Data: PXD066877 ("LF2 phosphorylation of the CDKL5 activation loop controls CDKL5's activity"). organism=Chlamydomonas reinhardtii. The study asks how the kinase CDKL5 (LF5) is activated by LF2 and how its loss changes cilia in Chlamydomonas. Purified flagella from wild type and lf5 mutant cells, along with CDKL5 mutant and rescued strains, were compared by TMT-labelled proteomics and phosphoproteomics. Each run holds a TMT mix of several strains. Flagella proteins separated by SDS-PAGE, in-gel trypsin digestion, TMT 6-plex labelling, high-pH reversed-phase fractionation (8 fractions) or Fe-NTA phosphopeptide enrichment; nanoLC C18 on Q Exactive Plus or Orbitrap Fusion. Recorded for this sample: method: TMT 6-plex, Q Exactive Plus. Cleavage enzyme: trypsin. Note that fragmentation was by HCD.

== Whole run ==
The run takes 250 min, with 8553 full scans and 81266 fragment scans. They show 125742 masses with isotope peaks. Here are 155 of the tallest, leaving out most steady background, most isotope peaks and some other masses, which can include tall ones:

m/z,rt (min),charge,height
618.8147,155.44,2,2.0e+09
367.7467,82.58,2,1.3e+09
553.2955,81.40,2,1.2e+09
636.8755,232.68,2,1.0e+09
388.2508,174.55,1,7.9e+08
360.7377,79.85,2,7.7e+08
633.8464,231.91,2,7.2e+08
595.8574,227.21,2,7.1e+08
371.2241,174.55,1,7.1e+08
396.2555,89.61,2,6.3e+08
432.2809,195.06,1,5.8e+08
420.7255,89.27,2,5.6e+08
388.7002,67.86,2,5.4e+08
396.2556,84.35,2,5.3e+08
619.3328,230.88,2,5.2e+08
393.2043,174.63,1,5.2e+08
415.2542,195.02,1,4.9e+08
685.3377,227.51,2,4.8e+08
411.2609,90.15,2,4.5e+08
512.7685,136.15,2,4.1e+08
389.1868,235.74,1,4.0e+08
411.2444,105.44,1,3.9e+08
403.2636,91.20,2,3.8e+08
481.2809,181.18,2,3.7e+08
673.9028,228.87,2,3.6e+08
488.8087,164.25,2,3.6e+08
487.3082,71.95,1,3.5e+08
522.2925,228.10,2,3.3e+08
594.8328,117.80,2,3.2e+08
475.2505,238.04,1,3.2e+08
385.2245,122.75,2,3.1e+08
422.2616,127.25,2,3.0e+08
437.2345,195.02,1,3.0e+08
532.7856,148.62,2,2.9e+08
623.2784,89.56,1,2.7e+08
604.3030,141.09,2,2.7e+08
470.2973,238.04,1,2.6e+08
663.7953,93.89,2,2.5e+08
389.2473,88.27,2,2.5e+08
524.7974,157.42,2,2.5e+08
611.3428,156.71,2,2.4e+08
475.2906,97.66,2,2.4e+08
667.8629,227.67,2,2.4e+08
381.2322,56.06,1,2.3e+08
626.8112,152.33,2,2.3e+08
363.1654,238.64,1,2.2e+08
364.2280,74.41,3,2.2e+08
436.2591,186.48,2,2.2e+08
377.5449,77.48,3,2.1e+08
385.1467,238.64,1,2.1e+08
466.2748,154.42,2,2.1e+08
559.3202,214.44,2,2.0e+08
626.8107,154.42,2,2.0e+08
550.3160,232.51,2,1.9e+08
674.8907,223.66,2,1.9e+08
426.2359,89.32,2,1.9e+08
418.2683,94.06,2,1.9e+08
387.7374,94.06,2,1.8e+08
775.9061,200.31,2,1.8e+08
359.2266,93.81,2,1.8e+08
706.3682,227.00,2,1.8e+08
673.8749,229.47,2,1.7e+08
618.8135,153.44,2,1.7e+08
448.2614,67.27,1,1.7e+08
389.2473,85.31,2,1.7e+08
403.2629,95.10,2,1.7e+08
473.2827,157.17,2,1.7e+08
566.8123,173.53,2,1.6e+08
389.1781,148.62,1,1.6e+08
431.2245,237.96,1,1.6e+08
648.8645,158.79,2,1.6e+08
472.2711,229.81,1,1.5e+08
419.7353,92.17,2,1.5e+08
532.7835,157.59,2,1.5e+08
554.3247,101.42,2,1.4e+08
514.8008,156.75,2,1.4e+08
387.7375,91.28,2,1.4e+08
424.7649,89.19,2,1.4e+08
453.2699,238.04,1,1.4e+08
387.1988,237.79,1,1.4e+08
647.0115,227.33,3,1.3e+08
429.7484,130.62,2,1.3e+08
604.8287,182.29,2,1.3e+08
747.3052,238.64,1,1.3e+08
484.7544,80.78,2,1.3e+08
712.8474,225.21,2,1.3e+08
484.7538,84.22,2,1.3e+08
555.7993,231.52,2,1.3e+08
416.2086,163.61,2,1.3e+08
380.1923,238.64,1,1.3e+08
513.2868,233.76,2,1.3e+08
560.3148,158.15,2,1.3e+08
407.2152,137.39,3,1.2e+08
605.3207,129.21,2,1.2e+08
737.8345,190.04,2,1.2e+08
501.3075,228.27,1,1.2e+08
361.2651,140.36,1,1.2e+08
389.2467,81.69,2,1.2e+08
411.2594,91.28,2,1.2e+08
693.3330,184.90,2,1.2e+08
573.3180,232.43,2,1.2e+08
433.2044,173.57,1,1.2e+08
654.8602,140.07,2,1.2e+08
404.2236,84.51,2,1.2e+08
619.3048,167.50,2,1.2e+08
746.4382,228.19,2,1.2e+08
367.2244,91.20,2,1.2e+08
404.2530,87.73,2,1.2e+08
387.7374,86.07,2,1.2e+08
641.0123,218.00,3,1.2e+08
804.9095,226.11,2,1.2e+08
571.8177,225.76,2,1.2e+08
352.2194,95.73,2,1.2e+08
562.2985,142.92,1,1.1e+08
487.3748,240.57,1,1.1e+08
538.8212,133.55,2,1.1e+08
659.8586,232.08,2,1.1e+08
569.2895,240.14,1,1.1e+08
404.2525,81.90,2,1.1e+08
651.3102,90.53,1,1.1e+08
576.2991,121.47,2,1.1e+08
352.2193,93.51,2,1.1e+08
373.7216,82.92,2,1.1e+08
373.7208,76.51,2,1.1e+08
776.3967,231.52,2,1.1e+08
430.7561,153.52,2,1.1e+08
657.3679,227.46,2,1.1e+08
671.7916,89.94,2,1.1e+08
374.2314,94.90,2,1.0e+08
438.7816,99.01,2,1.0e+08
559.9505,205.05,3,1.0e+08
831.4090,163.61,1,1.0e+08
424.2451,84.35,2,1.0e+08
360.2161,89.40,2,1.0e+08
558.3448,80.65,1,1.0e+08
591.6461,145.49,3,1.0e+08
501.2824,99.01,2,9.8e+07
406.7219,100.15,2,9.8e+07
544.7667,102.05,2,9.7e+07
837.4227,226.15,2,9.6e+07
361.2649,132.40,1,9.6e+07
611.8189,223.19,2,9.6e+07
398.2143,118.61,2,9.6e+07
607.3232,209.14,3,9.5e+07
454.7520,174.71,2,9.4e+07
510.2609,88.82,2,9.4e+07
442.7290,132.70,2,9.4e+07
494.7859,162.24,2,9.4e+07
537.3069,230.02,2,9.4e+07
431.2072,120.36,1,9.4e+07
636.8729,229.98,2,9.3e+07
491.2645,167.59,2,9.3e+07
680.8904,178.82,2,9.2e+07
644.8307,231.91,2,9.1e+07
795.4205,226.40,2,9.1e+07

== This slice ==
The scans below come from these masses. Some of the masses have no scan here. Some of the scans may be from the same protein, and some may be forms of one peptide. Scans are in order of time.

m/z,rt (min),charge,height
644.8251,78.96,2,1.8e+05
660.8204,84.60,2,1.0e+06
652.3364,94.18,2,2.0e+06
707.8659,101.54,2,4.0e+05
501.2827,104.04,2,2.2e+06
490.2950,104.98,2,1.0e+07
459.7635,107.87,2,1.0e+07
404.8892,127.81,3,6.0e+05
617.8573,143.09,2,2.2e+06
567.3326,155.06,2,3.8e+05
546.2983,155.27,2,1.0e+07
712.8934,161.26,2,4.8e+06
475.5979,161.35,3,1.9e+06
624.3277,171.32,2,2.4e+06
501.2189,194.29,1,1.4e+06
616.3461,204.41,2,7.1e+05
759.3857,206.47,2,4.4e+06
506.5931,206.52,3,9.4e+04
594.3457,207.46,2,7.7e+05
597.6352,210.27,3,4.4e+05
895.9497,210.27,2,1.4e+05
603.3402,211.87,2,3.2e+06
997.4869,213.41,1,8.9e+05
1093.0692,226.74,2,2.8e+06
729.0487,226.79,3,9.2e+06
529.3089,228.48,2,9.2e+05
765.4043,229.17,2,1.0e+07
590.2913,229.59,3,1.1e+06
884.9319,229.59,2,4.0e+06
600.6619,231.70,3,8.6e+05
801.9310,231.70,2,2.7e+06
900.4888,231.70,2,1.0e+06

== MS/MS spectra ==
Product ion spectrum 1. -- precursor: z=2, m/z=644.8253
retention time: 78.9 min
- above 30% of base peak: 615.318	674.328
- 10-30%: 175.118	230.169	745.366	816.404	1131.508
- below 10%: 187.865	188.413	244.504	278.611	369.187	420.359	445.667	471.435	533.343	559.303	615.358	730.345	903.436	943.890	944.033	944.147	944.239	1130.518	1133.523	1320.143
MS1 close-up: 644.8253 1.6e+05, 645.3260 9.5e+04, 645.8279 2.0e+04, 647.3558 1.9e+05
Match: [+229.1629]-SGGGAN[+0.9840]AASPNR - 99%
What each peak is:
- 615.318: y6+
- 674.328: b6+
- 230.169: whole tag
- 175.118: y1+
- 816.404: b8+
- 745.366: b7+
- 559.303: b5+
- 730.345: y7+
- 903.436: b9+
- 369.187: y3-NH3+

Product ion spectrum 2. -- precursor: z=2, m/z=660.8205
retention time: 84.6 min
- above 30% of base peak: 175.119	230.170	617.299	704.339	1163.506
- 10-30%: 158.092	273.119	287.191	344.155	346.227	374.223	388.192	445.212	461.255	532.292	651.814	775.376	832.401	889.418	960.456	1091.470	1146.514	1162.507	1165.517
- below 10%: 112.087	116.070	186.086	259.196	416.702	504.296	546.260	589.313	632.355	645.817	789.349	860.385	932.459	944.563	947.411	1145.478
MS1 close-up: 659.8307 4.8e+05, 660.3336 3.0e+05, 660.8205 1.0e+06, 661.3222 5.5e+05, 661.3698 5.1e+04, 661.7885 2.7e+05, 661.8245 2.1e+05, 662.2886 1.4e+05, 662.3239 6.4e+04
Match: [+229.1629]-GSSAGDAGGAADR - 99%
What each peak is:
- 175.119: y1+
- 617.299: y7+
- 704.339: b6+
- 230.170: whole tag
- 889.418: b9+
- 1146.514: b12+
- 273.119: y2-NH3+
- 775.376: b7+
- 832.401: b8+
- 461.255: b3+
- 960.456: b10+
- 344.155: y3-NH3+
- 158.092: y1-NH3+
- 651.814: prec-H2O++
- 287.191: b1+
- 374.223: b2+
- 532.292: b4+
- 346.227: a2+
- 112.087: Imm-R-NH3
- 932.459: a10+
- 589.313: b5+
- 947.411: y11+
- 259.196: a1+
- 504.296: a4+
- 546.260: y6+
- 860.385: y10+
- 789.349: y9+
- 186.086: AGG internal

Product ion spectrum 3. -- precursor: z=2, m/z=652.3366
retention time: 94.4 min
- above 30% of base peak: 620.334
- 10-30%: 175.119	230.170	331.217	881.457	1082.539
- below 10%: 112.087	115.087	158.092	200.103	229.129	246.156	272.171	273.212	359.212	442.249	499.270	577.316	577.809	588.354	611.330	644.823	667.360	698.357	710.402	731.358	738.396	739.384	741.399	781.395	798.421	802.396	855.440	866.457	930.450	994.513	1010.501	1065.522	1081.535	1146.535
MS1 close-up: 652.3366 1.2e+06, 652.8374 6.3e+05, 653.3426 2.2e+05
Match: [+229.1629]-EM[+15.9949]GPAAQQAR - 99%
What each peak is:
- 620.334: prec-CH4SO++
- 881.457: y9-CH4SO+
- 331.217: a1+
- 175.119: y1+
- 230.170: whole tag
- 798.421: y8+
- 359.212: b1+
- 667.360: b5-CH4SO+
- 738.396: b6-CH4SO+
- 866.457: b7-CH4SO+
- 741.399: y7+
- 158.092: y1-NH3+
- 731.358: b5+
- 442.249: b2-CH4SO+
- 994.513: b8-CH4SO+
- 499.270: b3-CH4SO+
- 802.396: b6+
- 112.087: Imm-R-NH3
- 229.129: y2-NH3+
- 781.395: y8-NH3+
- 930.450: b7+
- 246.156: y2+

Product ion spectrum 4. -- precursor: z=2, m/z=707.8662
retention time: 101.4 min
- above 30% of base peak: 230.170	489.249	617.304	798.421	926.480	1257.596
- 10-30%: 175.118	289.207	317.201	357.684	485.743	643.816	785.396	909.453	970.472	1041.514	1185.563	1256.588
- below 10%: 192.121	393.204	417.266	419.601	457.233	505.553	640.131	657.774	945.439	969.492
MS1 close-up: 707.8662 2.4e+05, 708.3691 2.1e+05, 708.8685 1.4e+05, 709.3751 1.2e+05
Match: [+229.1629]-SGDQPAAGGAAAGR - 95%
What each peak is:
- 489.249: b3+
- 926.480: y11+
- 617.304: b4+
- 798.421: y10+
- 230.170: whole tag
- 785.396: b6+
- 175.118: y1+
- 289.207: a1+
- 1041.514: b10+
- 317.201: b1+
- 970.472: b9+
- 909.453: y11-NH3+

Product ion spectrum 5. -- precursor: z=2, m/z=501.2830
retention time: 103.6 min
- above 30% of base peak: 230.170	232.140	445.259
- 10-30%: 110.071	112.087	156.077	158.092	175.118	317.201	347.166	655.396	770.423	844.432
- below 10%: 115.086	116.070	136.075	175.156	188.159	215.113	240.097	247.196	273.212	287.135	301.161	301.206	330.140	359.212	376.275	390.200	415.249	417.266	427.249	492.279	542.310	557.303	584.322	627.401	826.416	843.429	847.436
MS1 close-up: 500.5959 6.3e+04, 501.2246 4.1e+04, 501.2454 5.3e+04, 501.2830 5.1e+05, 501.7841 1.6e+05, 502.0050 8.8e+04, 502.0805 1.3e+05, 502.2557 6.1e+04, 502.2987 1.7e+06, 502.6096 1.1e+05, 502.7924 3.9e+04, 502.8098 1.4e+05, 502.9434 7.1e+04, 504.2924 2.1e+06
Match: [+229.1629]-SQPIDGR - 99%
What each peak is:
- 232.140: y2+
- 445.259: b2+
- 230.170: whole tag
- 175.118: y1+
- 770.423: b5+
- 158.092: y1-NH3+
- 112.087: Imm-R-NH3
- 317.201: b1+
- 347.166: y3+
- 655.396: b4+
- 627.401: a4+
- 215.113: y2-NH3+
- 417.266: a2+
- 492.279: prec-H2O++
- 557.303: y5+
- 330.140: y3-NH3+
- 427.249: b2-H2O+
- 542.310: b3+

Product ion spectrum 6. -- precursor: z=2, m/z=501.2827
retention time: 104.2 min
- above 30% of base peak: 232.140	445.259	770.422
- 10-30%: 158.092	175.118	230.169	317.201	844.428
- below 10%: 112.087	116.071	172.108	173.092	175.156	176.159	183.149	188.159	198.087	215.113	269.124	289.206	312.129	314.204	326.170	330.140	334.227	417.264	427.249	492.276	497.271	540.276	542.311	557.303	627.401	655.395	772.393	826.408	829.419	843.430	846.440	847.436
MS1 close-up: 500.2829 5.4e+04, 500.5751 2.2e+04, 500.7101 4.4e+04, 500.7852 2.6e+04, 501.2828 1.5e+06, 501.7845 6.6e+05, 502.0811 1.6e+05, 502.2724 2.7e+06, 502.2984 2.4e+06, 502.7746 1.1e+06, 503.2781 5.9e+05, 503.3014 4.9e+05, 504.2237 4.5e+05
The same precursor as scan 5. The peaks in common include scan 5's b1+, b2+, b3+, b4+, b5+, y1+, y2+ and y5+.
Match: [+229.1629]-SQPIDGR - 99%
What each peak is:
- 232.140: y2+
- 445.259: b2+
- 770.422: b5+
- 230.169: whole tag
- 175.118: y1+
- 317.201: b1+
- 158.092: y1-NH3+
- 417.264: a2+
- 557.303: y5+
- 215.113: y2-NH3+
- 627.401: a4+
- 655.395: b4+
- 112.087: Imm-R-NH3
- 427.249: b2-H2O+
- 326.170: PID internal
- 289.206: a1+
- 542.311: b3+
- 330.140: y3-NH3+
- 540.276: y5-NH3+
- 492.276: prec-H2O++

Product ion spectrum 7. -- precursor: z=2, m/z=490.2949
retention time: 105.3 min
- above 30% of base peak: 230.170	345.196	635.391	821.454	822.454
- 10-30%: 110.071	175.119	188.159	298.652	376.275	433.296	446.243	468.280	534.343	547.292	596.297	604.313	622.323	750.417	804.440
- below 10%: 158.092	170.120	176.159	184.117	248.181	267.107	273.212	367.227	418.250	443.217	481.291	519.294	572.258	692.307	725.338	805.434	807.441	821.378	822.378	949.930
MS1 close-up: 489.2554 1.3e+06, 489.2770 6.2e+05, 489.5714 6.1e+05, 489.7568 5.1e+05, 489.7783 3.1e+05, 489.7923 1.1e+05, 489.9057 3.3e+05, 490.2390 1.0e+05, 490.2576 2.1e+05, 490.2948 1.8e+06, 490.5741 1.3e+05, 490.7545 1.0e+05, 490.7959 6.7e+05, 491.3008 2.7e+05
Match: no confident match

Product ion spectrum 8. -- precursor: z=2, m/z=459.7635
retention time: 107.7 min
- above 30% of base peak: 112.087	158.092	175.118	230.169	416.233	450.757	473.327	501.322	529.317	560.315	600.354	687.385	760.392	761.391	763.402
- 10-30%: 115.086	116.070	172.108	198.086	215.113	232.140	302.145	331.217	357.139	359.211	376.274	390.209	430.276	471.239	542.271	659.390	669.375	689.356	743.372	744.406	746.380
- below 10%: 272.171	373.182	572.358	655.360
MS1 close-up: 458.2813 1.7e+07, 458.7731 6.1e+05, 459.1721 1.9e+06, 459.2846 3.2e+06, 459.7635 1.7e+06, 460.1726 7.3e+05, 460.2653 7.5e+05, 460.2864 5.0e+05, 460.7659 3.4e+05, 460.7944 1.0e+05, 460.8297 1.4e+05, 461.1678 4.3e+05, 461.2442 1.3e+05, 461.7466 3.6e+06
Match: [+229.1629]-EGIASGR - 85%; alternatively none of these - 15%
What each peak is:
- 175.118: y1+
- 529.317: b3+
- 158.092: y1-NH3+
- 600.354: b4+
- 560.315: y6+
- 230.169: whole tag
- 416.233: b2+
- 501.322: a3+
- 112.087: Imm-R-NH3
- 687.385: b5+
- 450.757: prec-H2O++
- 359.211: b1+
- 215.113: y2-NH3+
- 302.145: y3-NH3+
- 331.217: a1+
- 744.406: b6+
- 659.390: a5+
- 390.209: y4+
- 232.140: y2+
- 669.375: b5-H2O+
- 572.358: a4+
- 373.182: y4-NH3+

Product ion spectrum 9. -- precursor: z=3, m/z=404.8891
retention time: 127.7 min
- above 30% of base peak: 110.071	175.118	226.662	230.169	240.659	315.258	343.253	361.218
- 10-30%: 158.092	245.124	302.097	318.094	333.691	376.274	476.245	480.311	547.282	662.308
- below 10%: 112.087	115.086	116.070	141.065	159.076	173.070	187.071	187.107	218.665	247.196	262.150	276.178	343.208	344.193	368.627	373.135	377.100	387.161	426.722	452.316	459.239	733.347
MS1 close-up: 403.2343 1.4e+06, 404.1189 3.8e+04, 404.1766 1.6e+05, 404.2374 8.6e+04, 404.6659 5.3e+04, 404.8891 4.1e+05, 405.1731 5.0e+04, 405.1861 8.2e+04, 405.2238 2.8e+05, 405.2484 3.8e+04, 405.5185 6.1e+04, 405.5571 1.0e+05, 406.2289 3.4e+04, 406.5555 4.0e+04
Match: [+229.1629]-IHADADVSR - 99%
What each peak is:
- 110.071: Imm-H
- 343.253: b1+
- 230.169: whole tag
- 240.659: b2++
- 361.218: y3+
- 175.118: y1+
- 315.258: a1+
- 480.311: b2+
- 333.691: b4++
- 547.282: y5+
- 476.245: y4+
- 662.308: y6+
- 158.092: y1-NH3+
- 245.124: y2-NH3+
- 302.097: DAD internal
- 187.071: AD internal
- 452.316: a2+
- 262.150: y2+
- 733.347: y7+
- 112.087: Imm-R-NH3
- 426.722: b6++
- 159.076: AD-CO internal
- 343.208: y3-H2O+
- 187.107: VS internal
- 276.178: b3++
- 373.135: ADAD internal
- 344.193: y3-NH3+

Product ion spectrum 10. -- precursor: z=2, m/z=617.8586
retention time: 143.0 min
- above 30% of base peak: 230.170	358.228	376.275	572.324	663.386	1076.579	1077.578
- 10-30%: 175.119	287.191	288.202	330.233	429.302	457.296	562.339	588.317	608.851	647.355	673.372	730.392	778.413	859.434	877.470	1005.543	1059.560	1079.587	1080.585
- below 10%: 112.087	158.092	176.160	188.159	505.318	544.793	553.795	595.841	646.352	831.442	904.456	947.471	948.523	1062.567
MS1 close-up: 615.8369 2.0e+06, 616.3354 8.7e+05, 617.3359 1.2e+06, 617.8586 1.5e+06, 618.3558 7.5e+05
Match: [+229.1629]-GAVDTGEK[+229.1629] - 99%
What each peak is:
- 230.170: whole tag
- 572.324: b4+
- 663.386: y4+
- 376.275: y1+
- 358.228: b2+
- 778.413: y5+
- 457.296: b3+
- 859.434: b7+
- 562.339: y3+
- 287.191: b1+
- 330.233: a2+
- 673.372: b5+
- 608.851: prec-H2O++
- 730.392: b6+
- 429.302: a3+
- 505.318: y2+
- 948.523: y7+
- 831.442: a7+

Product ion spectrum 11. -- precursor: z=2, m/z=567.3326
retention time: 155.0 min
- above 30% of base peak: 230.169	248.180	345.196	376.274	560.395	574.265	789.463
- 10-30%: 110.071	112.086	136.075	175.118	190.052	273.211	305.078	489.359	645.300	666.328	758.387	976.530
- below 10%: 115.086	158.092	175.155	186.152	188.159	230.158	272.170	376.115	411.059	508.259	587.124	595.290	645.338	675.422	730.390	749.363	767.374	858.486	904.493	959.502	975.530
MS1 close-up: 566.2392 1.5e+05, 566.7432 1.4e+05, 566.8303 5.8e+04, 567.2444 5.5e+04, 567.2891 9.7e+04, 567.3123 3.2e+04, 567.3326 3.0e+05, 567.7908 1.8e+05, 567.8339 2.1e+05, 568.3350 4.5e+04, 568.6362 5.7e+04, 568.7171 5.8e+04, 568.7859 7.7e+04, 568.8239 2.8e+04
Match: [+42.0106]-M[+15.9949]VREALK[+229.1629] - 35%; alternatively none of these - 65%
What each peak is:
- 230.169: whole tag
- 376.274: y1+
- 560.395: y3+
- 574.265: b4+
- 489.359: y2+
- 758.387: b6+
- 112.086: Imm-R-NH3
- 645.300: b5+
- 190.052: b1+
- 730.390: a6+

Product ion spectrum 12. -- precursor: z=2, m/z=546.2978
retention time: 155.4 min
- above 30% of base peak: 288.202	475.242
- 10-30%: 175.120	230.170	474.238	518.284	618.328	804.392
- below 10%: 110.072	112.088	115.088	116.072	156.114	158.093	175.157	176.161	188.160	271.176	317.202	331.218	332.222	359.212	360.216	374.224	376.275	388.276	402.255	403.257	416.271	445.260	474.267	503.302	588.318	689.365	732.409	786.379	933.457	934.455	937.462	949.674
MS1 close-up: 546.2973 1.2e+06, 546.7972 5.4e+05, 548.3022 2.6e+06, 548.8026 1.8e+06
Match: [+229.1629]-SVSDADIR - 99%
What each peak is:
- 288.202: y2+
- 804.392: b6+
- 230.170: whole tag
- 175.120: y1+
- 618.328: b4+
- 317.202: b1+
- 271.176: y2-NH3+
- 416.271: b2+
- 689.365: b5+
- 158.093: y1-NH3+
- 474.267: y4+
- 503.302: b3+
- 388.276: a2+
- 786.379: b6-H2O+
- 112.088: Imm-R-NH3

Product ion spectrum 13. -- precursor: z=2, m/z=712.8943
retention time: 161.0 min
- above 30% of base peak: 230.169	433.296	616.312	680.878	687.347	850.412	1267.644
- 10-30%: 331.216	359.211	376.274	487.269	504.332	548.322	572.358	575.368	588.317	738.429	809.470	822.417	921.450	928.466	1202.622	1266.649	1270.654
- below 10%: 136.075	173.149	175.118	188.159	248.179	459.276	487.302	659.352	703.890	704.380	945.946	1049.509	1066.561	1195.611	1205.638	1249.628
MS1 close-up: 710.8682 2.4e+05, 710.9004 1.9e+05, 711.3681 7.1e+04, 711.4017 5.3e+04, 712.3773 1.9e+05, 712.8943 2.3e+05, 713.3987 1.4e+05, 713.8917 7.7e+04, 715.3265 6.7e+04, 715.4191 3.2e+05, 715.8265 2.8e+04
Match: [+229.1629]-EQEAYAQK[+229.1629] - 99%
What each peak is:
- 230.169: whole tag
- 687.347: b4+
- 850.412: b5+
- 616.312: b3+
- 359.211: b1+
- 376.274: y1+
- 487.269: b2+
- 575.368: y3+
- 809.470: y5+
- 738.429: y4+
- 331.216: a1+
- 504.332: y2+
- 921.450: b6+
- 822.417: a5+
- 588.317: a3+
- 704.380: prec-NH3++
- 1066.561: y7+
- 487.302: y2-NH3+
- 659.352: a4+
- 459.276: a2+
- 136.075: Imm-Y
- 703.890: prec-H2O++
- 1049.509: b7+

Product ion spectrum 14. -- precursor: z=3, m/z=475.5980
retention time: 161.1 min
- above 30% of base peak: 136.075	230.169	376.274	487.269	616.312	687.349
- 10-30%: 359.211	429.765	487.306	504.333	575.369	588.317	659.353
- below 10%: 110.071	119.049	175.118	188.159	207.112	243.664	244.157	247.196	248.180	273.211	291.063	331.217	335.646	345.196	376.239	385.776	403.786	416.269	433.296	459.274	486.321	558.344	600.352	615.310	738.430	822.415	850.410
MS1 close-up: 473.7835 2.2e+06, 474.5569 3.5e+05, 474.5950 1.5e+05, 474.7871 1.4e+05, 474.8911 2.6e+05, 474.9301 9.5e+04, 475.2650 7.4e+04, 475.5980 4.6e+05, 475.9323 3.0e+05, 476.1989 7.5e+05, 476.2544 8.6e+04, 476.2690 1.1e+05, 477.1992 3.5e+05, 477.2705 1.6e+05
Same neutral mass as scan 13, in a different charge state and at about the same time. Recurring here: that scan's b2+, b3+, b4+, b5+, y1+, y2+, y3+ and y4+.
Match: [+229.1629]-EQEAYAQK[+229.1629] - 99%
What each peak is:
- 136.075: Imm-Y
- 616.312: b3+
- 376.274: y1+
- 687.349: b4+
- 230.169: whole tag
- 487.269: b2+
- 504.333: y2+
- 575.369: y3+
- 588.317: a3+
- 359.211: b1+
- 487.306: y2-NH3+
- 659.353: a4+
- 850.410: b5+
- 459.274: a2+
- 822.415: a5+
- 738.430: y4+
- 244.157: y2-NH3++
- 331.217: a1+
- 558.344: y3-NH3+
- 486.321: y2-H2O+

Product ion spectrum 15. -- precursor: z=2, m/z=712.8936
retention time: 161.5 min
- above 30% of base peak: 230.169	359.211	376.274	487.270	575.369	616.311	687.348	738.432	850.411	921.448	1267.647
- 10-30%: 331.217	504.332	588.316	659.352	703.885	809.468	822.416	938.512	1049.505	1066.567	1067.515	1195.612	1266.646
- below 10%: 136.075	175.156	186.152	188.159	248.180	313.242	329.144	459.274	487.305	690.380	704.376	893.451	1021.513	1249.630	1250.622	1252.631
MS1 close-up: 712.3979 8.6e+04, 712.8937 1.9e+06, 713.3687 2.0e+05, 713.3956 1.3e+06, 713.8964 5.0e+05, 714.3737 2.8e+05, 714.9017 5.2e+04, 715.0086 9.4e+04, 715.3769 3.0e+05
The same neutral mass as scan 14, in a different charge state and at about the same time. Shared peaks include scan 14's b2+, b3+, b4+, b5+, y1+, y2+, y3+ and y4+.
Match: [+229.1629]-EQEAYAQK[+229.1629] - 99%
What each peak is:
- 230.169: whole tag
- 616.311: b3+
- 687.348: b4+
- 850.411: b5+
- 359.211: b1+
- 376.274: y1+
- 575.369: y3+
- 921.448: b6+
- 738.432: y4+
- 487.270: b2+
- 809.468: y5+
- 504.332: y2+
- 331.217: a1+
- 1049.505: b7+
- 822.416: a5+
- 588.316: a3+
- 1066.567: y7+
- 938.512: y6+
- 659.352: a4+
- 703.885: prec-H2O++
- 704.376: prec-NH3++
- 459.274: a2+
- 1021.513: a7+
- 136.075: Imm-Y
- 487.305: y2-NH3+
- 893.451: a6+
- 329.144: QEA internal

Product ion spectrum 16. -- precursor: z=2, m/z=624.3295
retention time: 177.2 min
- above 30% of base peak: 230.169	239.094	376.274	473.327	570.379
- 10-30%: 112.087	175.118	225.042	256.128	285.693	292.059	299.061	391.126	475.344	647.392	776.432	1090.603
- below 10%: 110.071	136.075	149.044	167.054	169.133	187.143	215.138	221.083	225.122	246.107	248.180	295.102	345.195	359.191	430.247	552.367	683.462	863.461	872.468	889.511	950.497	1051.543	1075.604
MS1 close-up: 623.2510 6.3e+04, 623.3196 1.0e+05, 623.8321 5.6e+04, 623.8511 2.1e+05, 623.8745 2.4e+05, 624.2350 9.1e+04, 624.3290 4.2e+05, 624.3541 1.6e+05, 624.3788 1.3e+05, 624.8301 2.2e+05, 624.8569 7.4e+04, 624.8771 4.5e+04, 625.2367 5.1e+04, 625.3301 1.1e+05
Match: unknown

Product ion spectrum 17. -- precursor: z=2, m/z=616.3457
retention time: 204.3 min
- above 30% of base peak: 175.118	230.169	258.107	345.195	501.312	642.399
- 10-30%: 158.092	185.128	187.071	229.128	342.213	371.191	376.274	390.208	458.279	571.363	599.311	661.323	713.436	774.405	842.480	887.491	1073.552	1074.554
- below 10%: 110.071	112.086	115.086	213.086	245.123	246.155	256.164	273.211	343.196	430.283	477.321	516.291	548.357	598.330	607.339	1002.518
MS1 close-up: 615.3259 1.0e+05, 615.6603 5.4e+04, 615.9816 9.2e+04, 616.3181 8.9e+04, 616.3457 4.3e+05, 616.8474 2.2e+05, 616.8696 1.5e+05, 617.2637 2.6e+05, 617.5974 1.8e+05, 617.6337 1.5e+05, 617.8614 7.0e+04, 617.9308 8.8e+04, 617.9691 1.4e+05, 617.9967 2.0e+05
Match: [+229.1629]-DLLAAEQSR - 99%
What each peak is:
- 258.107: EQ internal
- 175.118: y1+
- 230.169: whole tag
- 642.399: b4+
- 345.195: b1+
- 887.491: y8+
- 713.436: b5+
- 571.363: b3+
- 158.092: y1-NH3+
- 842.480: b6+
- 458.279: b2+
- 390.208: y3+
- 661.323: y6+
- 774.405: y7+
- 185.128: LA internal
- 430.283: a2+
- 245.123: y2-NH3+
- 112.086: Imm-R-NH3
- 256.164: LAA internal
- 607.339: prec-H2O++

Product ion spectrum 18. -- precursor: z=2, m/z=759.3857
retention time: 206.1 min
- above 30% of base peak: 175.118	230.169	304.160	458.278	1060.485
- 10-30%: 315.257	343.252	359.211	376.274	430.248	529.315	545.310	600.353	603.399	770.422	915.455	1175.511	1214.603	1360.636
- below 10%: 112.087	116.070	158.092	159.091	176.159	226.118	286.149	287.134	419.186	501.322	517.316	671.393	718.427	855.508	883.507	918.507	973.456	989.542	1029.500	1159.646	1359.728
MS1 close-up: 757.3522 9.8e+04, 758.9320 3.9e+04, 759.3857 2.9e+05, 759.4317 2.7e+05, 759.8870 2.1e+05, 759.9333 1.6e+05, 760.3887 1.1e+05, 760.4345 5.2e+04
Match: [+229.1629]-LDSPQLSEDER - 99%
What each peak is:
- 304.160: y2+
- 230.169: whole tag
- 458.278: b2+
- 175.118: y1+
- 1060.485: y9+
- 770.422: b5+
- 1214.603: b9+
- 343.252: b1+
- 545.310: b3+
- 1175.511: y10+
- 315.257: a1+
- 158.092: y1-NH3+
- 973.456: y8+
- 226.118: PQ internal
- 112.087: Imm-R-NH3
- 883.507: b6+
- 286.149: y2-H2O+
- 419.186: y3+
- 855.508: a6+
- 517.316: a3+
- 287.134: y2-NH3+
Looks chimeric with: [+229.1629]-EAVAAEDNLK[+229.1629]/2 at m/z 759.43, with y1+ 376.274, b2+ 430.248, b3+ 529.315, b4+ 600.353, y3+ 603.399, b5+ 671.393, y4+ 718.427, b7+ 915.455, y6+ 918.507, y7+ 989.542, b8+ 1029.500, y9+ 1159.646

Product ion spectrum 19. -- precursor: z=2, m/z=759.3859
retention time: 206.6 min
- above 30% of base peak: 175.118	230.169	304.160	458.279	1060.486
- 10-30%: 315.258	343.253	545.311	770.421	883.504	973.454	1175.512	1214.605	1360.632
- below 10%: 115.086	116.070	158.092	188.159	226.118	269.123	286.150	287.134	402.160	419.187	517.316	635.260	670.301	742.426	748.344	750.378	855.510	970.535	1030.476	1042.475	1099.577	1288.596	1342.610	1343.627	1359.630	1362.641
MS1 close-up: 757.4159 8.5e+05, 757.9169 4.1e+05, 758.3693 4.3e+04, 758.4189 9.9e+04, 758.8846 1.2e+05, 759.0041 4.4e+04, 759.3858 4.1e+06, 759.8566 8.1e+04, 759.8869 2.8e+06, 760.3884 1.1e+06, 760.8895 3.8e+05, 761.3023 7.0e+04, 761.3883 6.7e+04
The same precursor as scan 18. Recurring here: scan 18's b6+, b9+, y1+, y2+, y3+, y8+, y9+ and y10+.
Match: [+229.1629]-LDSPQLSEDER - 99%
What each peak is:
- 304.160: y2+
- 458.279: b2+
- 1060.486: y9+
- 175.118: y1+
- 230.169: whole tag
- 1214.605: b9+
- 770.421: b5+
- 545.311: b3+
- 973.454: y8+
- 1175.512: y10+
- 343.253: b1+
- 315.258: a1+
- 883.504: b6+
- 226.118: PQ internal
- 419.187: y3+
- 287.134: y2-NH3+
- 750.378: prec-H2O++
- 517.316: a3+
- 742.426: a5+
- 970.535: b7+
- 855.510: a6+
- 158.092: y1-NH3+
- 1042.475: y9-H2O+
- 1099.577: b8+
- 286.150: y2-H2O+
- 635.260: y5+
- 748.344: y6+
- 402.160: y3-NH3+
- 670.301: PQLSED internal

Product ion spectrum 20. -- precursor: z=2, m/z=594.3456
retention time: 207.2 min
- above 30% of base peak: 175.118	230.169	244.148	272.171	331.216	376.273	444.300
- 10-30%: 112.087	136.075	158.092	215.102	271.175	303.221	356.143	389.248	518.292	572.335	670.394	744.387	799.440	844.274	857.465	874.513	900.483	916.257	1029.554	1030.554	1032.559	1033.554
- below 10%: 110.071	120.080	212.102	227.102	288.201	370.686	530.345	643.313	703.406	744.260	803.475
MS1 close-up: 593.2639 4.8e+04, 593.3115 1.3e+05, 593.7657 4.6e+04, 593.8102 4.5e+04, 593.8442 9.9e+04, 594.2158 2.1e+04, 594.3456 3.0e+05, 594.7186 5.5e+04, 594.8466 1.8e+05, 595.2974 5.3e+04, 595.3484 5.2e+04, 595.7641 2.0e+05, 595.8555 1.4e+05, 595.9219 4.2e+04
Match: [+229.1629]-TLPEETLR - 99%
What each peak is:
- 175.118: y1+
- 230.169: whole tag
- 444.300: b2+
- 331.216: b1+
- 799.440: b5+
- 744.387: y6+
- 670.394: b4+
- 518.292: y4+
- 158.092: y1-NH3+
- 900.483: b6+
- 389.248: y3+
- 857.465: y7+
- 356.143: PEE internal
- 271.175: y2-NH3+
- 112.087: Imm-R-NH3
- 303.221: a1+
- 288.201: y2+
- 227.102: PE internal

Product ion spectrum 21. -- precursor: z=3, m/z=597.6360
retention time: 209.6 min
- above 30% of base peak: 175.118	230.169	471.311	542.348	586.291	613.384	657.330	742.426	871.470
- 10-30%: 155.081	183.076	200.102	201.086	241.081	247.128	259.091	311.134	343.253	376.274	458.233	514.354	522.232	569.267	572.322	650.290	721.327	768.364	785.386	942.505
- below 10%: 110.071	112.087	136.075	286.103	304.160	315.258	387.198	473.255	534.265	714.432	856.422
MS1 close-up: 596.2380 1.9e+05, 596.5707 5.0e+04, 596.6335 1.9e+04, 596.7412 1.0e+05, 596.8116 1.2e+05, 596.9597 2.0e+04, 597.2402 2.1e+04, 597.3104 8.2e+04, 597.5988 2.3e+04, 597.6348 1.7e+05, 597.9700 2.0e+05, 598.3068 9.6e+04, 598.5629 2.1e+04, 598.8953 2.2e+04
Match: [+229.1629]-IQAAEEAQAQAM[+15.9949]ER - 99%
What each peak is:
- 542.348: b3+
- 742.426: b5+
- 613.384: b4+
- 657.330: y6-CH4SO+
- 471.311: b2+
- 175.118: y1+
- 230.169: whole tag
- 871.470: b6+
- 586.291: y5-CH4SO+
- 200.102: QA internal
- 785.386: y7-CH4SO+
- 458.233: y4-CH4SO+
- 259.091: EE internal
- 721.327: y6+
- 201.086: AE internal
- 241.081: EE-H2O internal
- 522.232: y4+
- 183.076: AE-H2O internal
- 942.505: b7+
- 343.253: b1+
- 650.290: y5+
- 514.354: a3+
- 112.087: Imm-R-NH3
- 315.258: a1+
- 856.422: y8-CH4SO+
- 714.432: a5+
- 387.198: y3-CH4SO+
- 304.160: y2+

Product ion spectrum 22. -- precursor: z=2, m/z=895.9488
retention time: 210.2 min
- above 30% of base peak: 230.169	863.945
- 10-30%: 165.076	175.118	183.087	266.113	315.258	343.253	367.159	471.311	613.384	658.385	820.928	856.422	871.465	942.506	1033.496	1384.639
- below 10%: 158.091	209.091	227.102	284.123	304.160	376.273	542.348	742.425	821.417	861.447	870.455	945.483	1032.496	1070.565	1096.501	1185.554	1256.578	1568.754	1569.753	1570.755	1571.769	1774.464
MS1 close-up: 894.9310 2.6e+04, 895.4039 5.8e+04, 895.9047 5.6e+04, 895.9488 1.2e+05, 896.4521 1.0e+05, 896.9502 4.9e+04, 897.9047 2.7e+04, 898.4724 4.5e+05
The same neutral mass as scan 21, in a different charge state. The peaks in common include that scan's b2+, b3+, b4+, b5+, b6+, b7+, y1+ and y2+.
Match: [+229.1629]-IQAAEEAQAQAM[+15.9949]ER - 99%
What each peak is:
- 863.945: prec-CH4SO++
- 230.169: whole tag
- 175.118: y1+
- 315.258: a1+
- 1384.639: y13-CH4SO+
- 343.253: b1+
- 471.311: b2+
- 613.384: b4+
- 856.422: y8-CH4SO+
- 871.465: b6+
- 942.506: b7+
- 542.348: b3+
- 742.425: b5+
- 1070.565: b8+
- 1256.578: y12-CH4SO+
- 158.091: y1-NH3+
- 304.160: y2+

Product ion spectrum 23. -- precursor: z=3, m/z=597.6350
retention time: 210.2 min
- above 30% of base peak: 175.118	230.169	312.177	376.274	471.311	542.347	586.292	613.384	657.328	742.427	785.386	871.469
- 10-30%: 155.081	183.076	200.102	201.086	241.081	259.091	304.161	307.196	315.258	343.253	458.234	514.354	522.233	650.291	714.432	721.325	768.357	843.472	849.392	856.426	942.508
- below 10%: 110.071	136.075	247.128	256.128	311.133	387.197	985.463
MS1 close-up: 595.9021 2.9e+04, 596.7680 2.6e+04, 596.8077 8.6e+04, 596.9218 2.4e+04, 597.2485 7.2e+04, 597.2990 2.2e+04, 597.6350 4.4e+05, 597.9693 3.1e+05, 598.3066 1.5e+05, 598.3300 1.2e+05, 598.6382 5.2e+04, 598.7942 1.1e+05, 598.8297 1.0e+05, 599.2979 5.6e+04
The same neutral mass as scan 22, in a different charge state and at about the same time. The peaks in common include scan 22's b2+, b3+, b4+, b5+, b6+, b7+, y1+ and y2+.
Match: [+229.1629]-IQAAEEAQAQAM[+15.9949]ER - 99%
What each peak is:
- 742.427: b5+
- 542.347: b3+
- 613.384: b4+
- 657.328: y6-CH4SO+
- 871.469: b6+
- 175.118: y1+
- 471.311: b2+
- 586.292: y5-CH4SO+
- 230.169: whole tag
- 785.386: y7-CH4SO+
- 721.325: y6+
- 458.234: y4-CH4SO+
- 522.233: y4+
- 343.253: b1+
- 200.102: QA internal
- 942.508: b7+
- 183.076: AE-H2O internal
- 259.091: EE internal
- 856.426: y8-CH4SO+
- 650.291: y5+
- 241.081: EE-H2O internal
- 514.354: a3+
- 201.086: AE internal
- 714.432: a5+
- 304.161: y2+
- 849.392: y7+
- 843.472: a6+
- 315.258: a1+
- 985.463: y9-CH4SO+
- 387.197: y3-CH4SO+

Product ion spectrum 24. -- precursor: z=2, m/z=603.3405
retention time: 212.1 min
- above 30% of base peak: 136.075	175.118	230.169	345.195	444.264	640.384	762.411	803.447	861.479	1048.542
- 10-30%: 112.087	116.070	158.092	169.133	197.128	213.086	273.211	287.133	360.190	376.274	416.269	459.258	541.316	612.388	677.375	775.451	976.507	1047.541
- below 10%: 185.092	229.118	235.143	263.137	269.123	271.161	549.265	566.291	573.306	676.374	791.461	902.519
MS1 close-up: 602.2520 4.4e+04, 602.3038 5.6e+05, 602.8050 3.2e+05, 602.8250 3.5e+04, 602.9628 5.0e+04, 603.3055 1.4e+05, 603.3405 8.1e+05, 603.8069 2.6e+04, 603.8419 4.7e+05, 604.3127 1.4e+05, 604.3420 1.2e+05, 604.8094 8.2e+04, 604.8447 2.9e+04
Match: [+229.1629]-DVPVYVER - 99%
What each peak is:
- 175.118: y1+
- 861.479: y7+
- 345.195: b1+
- 640.384: b4+
- 444.264: b2+
- 136.075: Imm-Y
- 803.447: b5+
- 762.411: y6+
- 230.169: whole tag
- 416.269: a2+
- 360.190: PVY internal
- 775.451: a5+
- 197.128: VP internal
- 541.316: b3+
- 612.388: a4+
- 158.092: y1-NH3+
- 112.087: Imm-R-NH3
- 287.133: y2-NH3+
- 459.258: VPVY internal
- 169.133: VP-CO internal
- 235.143: VY-CO internal
- 566.291: y4+
- 902.519: b6+
- 229.118: VE internal
- 549.265: y4-NH3+
- 263.137: VY internal

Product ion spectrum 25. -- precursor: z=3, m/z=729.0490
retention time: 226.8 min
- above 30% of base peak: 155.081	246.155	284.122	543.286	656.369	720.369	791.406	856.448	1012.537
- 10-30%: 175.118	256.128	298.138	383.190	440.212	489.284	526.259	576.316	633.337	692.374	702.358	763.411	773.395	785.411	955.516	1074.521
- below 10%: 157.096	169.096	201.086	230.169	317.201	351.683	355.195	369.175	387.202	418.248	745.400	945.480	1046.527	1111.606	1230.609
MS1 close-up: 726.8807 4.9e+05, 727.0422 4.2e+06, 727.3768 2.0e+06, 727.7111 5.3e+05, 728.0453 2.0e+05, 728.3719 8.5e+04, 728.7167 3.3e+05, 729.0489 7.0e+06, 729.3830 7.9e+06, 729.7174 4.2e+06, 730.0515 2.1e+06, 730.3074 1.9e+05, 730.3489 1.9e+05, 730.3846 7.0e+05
Match: [+229.1629]-STASGSAPGEVGVAELPAEAR - 99%
What each peak is:
- 791.406: b7+
- 284.122: PGE internal
- 720.369: b6+
- 543.286: y5+
- 856.448: y8+
- 1012.537: y10+
- 656.369: y6+
- 246.155: y2+
- 155.081: PG internal
- 785.411: y7+
- 773.395: b7-H2O+
- 702.358: b6-H2O+
- 1074.521: b10+
- 763.411: a7+
- 175.118: y1+
- 633.337: b5+
- 692.374: a6+
- 256.128: SAP internal
- 526.259: y5-NH3+
- 489.284: b3+
- 383.190: PGEV internal
- 576.316: b4+
- 298.138: PAE internal
- 955.516: y9+
- 440.212: PGEVG internal
- 201.086: AE internal
- 1111.606: y11+
- 230.169: whole tag
- 169.096: AP internal
- 945.480: b9+
- 418.248: b2+
- 369.175: PAEA internal
- 1230.609: b12+
- 157.096: VG internal
- 1046.527: a10+
- 317.201: b1+

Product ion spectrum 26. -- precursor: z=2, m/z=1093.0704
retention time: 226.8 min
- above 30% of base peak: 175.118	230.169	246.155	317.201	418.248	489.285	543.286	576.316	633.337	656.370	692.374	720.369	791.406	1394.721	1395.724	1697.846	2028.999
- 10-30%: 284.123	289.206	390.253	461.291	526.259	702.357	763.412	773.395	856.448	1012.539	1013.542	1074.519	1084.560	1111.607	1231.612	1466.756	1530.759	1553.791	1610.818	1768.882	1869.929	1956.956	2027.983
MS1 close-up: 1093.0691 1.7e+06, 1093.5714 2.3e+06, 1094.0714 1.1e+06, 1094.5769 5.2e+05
The same neutral mass as scan 25, in a different charge state and at about the same time. The peaks in common include that scan's b10+, y1+, y2+, y5+, y6+, y8+, y10+ and y11+.
Match: [+229.1629]-STASGSAPGEVGVAELPAEAR - 99%
What each peak is:
- 1395.724: y14+ isotope
- 720.369: b6+
- 791.406: b7+
- 246.155: y2+
- 230.169: whole tag
- 1394.721: y14+
- 656.370: y6+
- 175.118: y1+
- 543.286: y5+
- 489.285: b3+
- 317.201: b1+
- 418.248: b2+
- 576.316: b4+
- 692.374: a6+
- 633.337: b5+
- 763.412: a7+
- 1074.519: b10+
- 1111.607: y11+
- 526.259: y5-NH3+
- 1013.542: y10+ isotope
- 1012.539: y10+
- 856.448: y8+
- 461.291: a3+
- 773.395: b7-H2O+
- 284.123: PGE internal
- 702.357: b6-H2O+
- 289.206: a1+
- 390.253: a2+

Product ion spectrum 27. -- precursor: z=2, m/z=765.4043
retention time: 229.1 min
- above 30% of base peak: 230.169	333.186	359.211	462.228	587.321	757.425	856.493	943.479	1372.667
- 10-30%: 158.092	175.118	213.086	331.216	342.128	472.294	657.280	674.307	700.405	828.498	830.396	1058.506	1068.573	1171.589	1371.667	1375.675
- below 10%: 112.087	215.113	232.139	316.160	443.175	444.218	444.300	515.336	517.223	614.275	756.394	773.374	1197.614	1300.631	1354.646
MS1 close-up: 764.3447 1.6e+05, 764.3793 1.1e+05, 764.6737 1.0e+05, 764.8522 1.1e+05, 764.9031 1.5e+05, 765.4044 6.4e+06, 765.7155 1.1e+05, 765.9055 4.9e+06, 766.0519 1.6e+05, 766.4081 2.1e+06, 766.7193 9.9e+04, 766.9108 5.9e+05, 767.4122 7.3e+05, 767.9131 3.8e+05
Match: [+229.1629]-EIDIGVPDETGR - 99%
What each peak is:
- 587.321: b3+
- 943.479: y9+
- 757.425: b5+
- 462.228: y4+
- 359.211: b1+
- 856.493: b6+
- 230.169: whole tag
- 333.186: y3+
- 674.307: y6+
- 331.216: a1+
- 830.396: y8+
- 175.118: y1+
- 1171.589: y11+
- 828.498: a6+
- 700.405: b4+
- 1058.506: y10+
- 472.294: b2+
- 657.280: y6-NH3+
- 1068.573: b8+
- 342.128: PDE internal
- 213.086: PD internal
- 158.092: y1-NH3+
- 444.218: y4-H2O+
- 444.300: a2+
- 443.175: PDET internal
- 112.087: Imm-R-NH3
- 215.113: y2-NH3+
- 756.394: prec-H2O++
- 316.160: y3-NH3+
- 232.139: y2+
- 773.374: y7+
- 1197.614: b9+

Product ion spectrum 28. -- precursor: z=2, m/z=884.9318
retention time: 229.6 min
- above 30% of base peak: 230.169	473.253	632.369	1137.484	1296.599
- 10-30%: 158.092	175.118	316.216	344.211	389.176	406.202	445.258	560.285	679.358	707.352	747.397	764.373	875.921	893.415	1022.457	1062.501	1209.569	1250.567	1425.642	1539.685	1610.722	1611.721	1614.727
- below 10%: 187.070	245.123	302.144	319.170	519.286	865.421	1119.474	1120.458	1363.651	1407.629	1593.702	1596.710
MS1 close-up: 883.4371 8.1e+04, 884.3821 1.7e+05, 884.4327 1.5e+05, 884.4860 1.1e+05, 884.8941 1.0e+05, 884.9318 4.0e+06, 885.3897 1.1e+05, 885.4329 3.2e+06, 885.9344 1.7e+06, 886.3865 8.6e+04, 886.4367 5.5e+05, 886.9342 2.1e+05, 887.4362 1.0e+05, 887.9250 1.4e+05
Match: [+229.1629]-NESFGEEDLLSGSR - 99%
What each peak is:
- 632.369: y6+
- 1137.484: b8+
- 230.169: whole tag
- 473.253: b2+
- 1296.599: y12+
- 344.211: b1+
- 560.285: b3+
- 875.921: prec-H2O++
- 175.118: y1+
- 893.415: b6+
- 1250.567: b9+
- 707.352: b4+
- 445.258: a2+
- 1062.501: y10+
- 747.397: y7+
- 764.373: b5+
- 1209.569: y11+
- 406.202: y4+
- 1425.642: y13+
- 389.176: y4-NH3+
- 1022.457: b7+
- 158.092: y1-NH3+
- 316.216: a1+
- 679.358: a4+
- 1363.651: b10+
- 519.286: y5+
- 302.144: y3-NH3+
- 865.421: a6+
- 245.123: y2-NH3+
- 1407.629: y13-H2O+
- 319.170: y3+
- 187.070: GE internal
- 1119.474: b8-H2O+
- 1120.458: b8-NH3+

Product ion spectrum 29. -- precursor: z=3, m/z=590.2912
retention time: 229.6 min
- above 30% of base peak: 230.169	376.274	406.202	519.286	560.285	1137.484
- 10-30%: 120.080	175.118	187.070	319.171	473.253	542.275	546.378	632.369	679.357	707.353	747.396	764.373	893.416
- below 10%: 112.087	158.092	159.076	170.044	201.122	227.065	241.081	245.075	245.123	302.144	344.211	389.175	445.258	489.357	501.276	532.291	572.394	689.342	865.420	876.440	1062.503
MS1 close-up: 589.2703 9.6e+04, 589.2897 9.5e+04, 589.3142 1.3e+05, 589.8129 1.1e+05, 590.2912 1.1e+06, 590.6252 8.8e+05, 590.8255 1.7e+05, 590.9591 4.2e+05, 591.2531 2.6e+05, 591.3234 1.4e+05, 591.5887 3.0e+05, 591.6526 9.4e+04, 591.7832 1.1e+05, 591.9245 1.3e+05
Same neutral mass as scan 28, at another charge and at about the same time. Shared peaks include that scan's b8+, y1+, y3+, y4+, y5+, y6+, y7+ and y10+.
Match: [+229.1629]-NESFGEEDLLSGSR - 99%
What each peak is:
- 406.202: y4+
- 519.286: y5+
- 560.285: b3+
- 230.169: whole tag
- 1137.484: b8+
- 120.080: Imm-F
- 764.373: b5+
- 707.353: b4+
- 893.416: b6+
- 473.253: b2+
- 632.369: y6+
- 175.118: y1+
- 187.070: GE internal
- 319.171: y3+
- 747.396: y7+
- 542.275: b3-H2O+
- 679.357: a4+
- 344.211: b1+
- 865.420: a6+
- 158.092: y1-NH3+
- 876.440: y8+
- 201.122: LS internal
- 245.075: ED internal
- 445.258: a2+
- 227.065: ED-H2O internal
- 389.175: y4-NH3+
- 159.076: GE-CO internal
- 532.291: a3+
- 689.342: b4-H2O+
- 302.144: y3-NH3+
- 1062.503: y10+
- 501.276: y5-H2O+
- 112.087: Imm-R-NH3
- 245.123: y2-NH3+

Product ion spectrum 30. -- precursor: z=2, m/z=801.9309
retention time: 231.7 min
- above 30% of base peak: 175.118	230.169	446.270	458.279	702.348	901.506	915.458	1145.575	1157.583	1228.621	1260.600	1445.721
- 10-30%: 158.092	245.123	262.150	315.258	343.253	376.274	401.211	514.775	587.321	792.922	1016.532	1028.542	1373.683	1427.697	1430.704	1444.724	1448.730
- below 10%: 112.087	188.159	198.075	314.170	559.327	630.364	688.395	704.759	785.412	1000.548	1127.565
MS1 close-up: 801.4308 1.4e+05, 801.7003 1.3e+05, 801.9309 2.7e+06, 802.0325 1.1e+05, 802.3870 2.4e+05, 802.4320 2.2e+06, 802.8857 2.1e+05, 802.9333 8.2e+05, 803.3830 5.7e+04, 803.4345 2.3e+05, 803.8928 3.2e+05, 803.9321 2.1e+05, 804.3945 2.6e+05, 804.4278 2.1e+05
Match: [+229.1629]-LDEDVNLEAISR - 99%
What each peak is:
- 702.348: b4+
- 230.169: whole tag
- 901.506: y8+
- 915.458: b6+
- 458.279: b2+
- 446.270: y4+
- 175.118: y1+
- 1145.575: y10+
- 1157.583: b8+
- 1260.600: y11+
- 1228.621: b9+
- 245.123: y2-NH3+
- 1028.542: b7+
- 315.258: a1+
- 792.922: prec-H2O++
- 343.253: b1+
- 1016.532: y9+
- 587.321: b3+
- 158.092: y1-NH3+
- 262.150: y2+
- 688.395: y6+
- 1000.548: a7+
- 112.087: Imm-R-NH3
- 314.170: LEA internal
- 559.327: a3+
- 1127.565: y10-H2O+
- 785.412: y7-NH3+

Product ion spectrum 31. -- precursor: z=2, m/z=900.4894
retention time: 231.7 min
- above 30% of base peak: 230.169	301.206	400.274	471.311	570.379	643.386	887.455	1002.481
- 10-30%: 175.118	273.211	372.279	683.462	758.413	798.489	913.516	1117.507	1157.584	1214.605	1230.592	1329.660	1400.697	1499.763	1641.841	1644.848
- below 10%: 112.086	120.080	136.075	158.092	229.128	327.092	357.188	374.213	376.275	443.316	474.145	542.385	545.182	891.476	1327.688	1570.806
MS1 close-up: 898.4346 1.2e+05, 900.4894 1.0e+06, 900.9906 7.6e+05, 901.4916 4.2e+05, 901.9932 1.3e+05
Match: [+229.1629]-AVAVLDDEDGIVGAAR - 99%
What each peak is:
- 643.386: y7+
- 301.206: b1+
- 471.311: b3+
- 230.169: whole tag
- 400.274: b2+
- 570.379: b4+
- 887.455: y9+
- 1002.481: y10+
- 175.118: y1+
- 1400.697: y14+
- 273.211: a1+
- 1230.592: y12+
- 1214.605: b10+
- 798.489: b6+
- 372.279: a2+
- 913.516: b7+
- 1117.507: y11+
- 1157.584: b9+
- 683.462: b5+
- 1499.763: y15+
- 1329.660: y13+
- 758.413: y8+
- 542.385: a4+
- 374.213: y4+
- 158.092: y1-NH3+
- 357.188: y4-NH3+
- 443.316: a3+
- 229.128: y2-NH3+
- 112.086: Imm-R-NH3
- 891.476: prec-H2O++
- 1327.688: b11+

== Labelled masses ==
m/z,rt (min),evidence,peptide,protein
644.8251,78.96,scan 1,[+229.1629]-SGGGAN[+0.9840]AASPNR,Cyclic nucleotide-binding domain-containing protein (A0A2K3DH11)
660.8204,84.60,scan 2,[+229.1629]-GSSAGDAGGAADR,Uncharacterized protein (A8HW56)
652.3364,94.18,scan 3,[+229.1629]-EM[+15.9949]GPAAQQAR,CFAP74
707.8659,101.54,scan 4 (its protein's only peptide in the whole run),[+229.1629]-SGDQPAAGGAAAGR,Ion transport domain-containing protein (A0A2K3CUI6) (rests on one peptide)
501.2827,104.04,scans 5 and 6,[+229.1629]-SQPIDGR,Cyclic nucleotide-binding domain-containing protein (A0A2K3DH11)
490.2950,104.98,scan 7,no label,-
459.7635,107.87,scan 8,[+229.1629]-EGIASGR,CFAP74
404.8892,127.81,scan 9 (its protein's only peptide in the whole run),[+229.1629]-IHADADVSR,riboflavin kinase (A8IM09) (rests on one peptide)
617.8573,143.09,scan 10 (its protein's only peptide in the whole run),[+229.1629]-GAVDTGEK[+229.1629],Tyrosine specific protein phosphatases domain-containing protein (A8IAA3) (rests on one peptide)
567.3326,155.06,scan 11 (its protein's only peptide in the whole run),[+42.0106]-M[+15.9949]VREALK[+229.1629] (only a guess),"Uncharacterized protein (A0A2K3CXG6), if the peptide is right (rests on one peptide)"
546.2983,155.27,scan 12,[+229.1629]-SVSDADIR,Uncharacterized protein (A8HW56)
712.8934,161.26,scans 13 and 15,[+229.1629]-EQEAYAQK[+229.1629],CFAP74
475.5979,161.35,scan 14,[+229.1629]-EQEAYAQK[+229.1629],CFAP74
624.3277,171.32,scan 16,no label,-
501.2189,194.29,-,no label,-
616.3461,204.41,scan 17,[+229.1629]-DLLAAEQSR,CFAP74
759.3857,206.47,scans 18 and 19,[+229.1629]-LDSPQLSEDER,CFAP74
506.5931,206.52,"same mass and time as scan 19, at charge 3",[+229.1629]-LDSPQLSEDER,CFAP74
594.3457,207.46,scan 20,[+229.1629]-TLPEETLR,Cyclic nucleotide-binding domain-containing protein (A0A2K3DH11)
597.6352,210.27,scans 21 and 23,[+229.1629]-IQAAEEAQAQAM[+15.9949]ER,CFAP74
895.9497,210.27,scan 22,[+229.1629]-IQAAEEAQAQAM[+15.9949]ER,CFAP74
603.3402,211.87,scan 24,[+229.1629]-DVPVYVER,CFAP74
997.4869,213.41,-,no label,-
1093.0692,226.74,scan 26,[+229.1629]-STASGSAPGEVGVAELPAEAR,CFAP74
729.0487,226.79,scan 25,[+229.1629]-STASGSAPGEVGVAELPAEAR,CFAP74
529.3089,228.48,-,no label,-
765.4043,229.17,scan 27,[+229.1629]-EIDIGVPDETGR,Uncharacterized protein (A8HW56)
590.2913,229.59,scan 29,[+229.1629]-NESFGEEDLLSGSR,Cyclic nucleotide-binding domain-containing protein (A0A2K3DH11)
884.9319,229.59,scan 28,[+229.1629]-NESFGEEDLLSGSR,Cyclic nucleotide-binding domain-containing protein (A0A2K3DH11)
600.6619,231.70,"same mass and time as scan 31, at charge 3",[+229.1629]-AVAVLDDEDGIVGAAR,Ion transport domain-containing protein (A0A2K3D953)
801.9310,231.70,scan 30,[+229.1629]-LDEDVNLEAISR,Uncharacterized protein (A8HW56)
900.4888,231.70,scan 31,[+229.1629]-AVAVLDDEDGIVGAAR,Ion transport domain-containing protein (A0A2K3D953)

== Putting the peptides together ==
- Scans 1, 5, 6, 20, 28 and 29: 4 peptides of Cyclic nucleotide-binding domain-containing protein (CHLRE_08g367950v5, A0A2K3DH11). These scans cover residues 144-157, 207-214, 611-617 and 1375-1386 of its 1528 residues.
- Scans 2, 12, 27 and 30: 4 peptides of Uncharacterized protein (CHLRE_06g269950v5, A8HW56). These scans cover residues 373-384, 397-408, 594-606 and 753-760 of its 817 residues.
- Scans 3, 8, 13, 14, 15, 17, 18, 19, 21, 22, 23, 24, 25 and 26: 8 peptides of Cilia- and flagella-associated protein 74 (CFAP74, D4P3R7). These scans cover residues 272-285, 295-310, 399-406, 423-432, 748-758, 890-897 and 1786-1806 of its 1940 residues.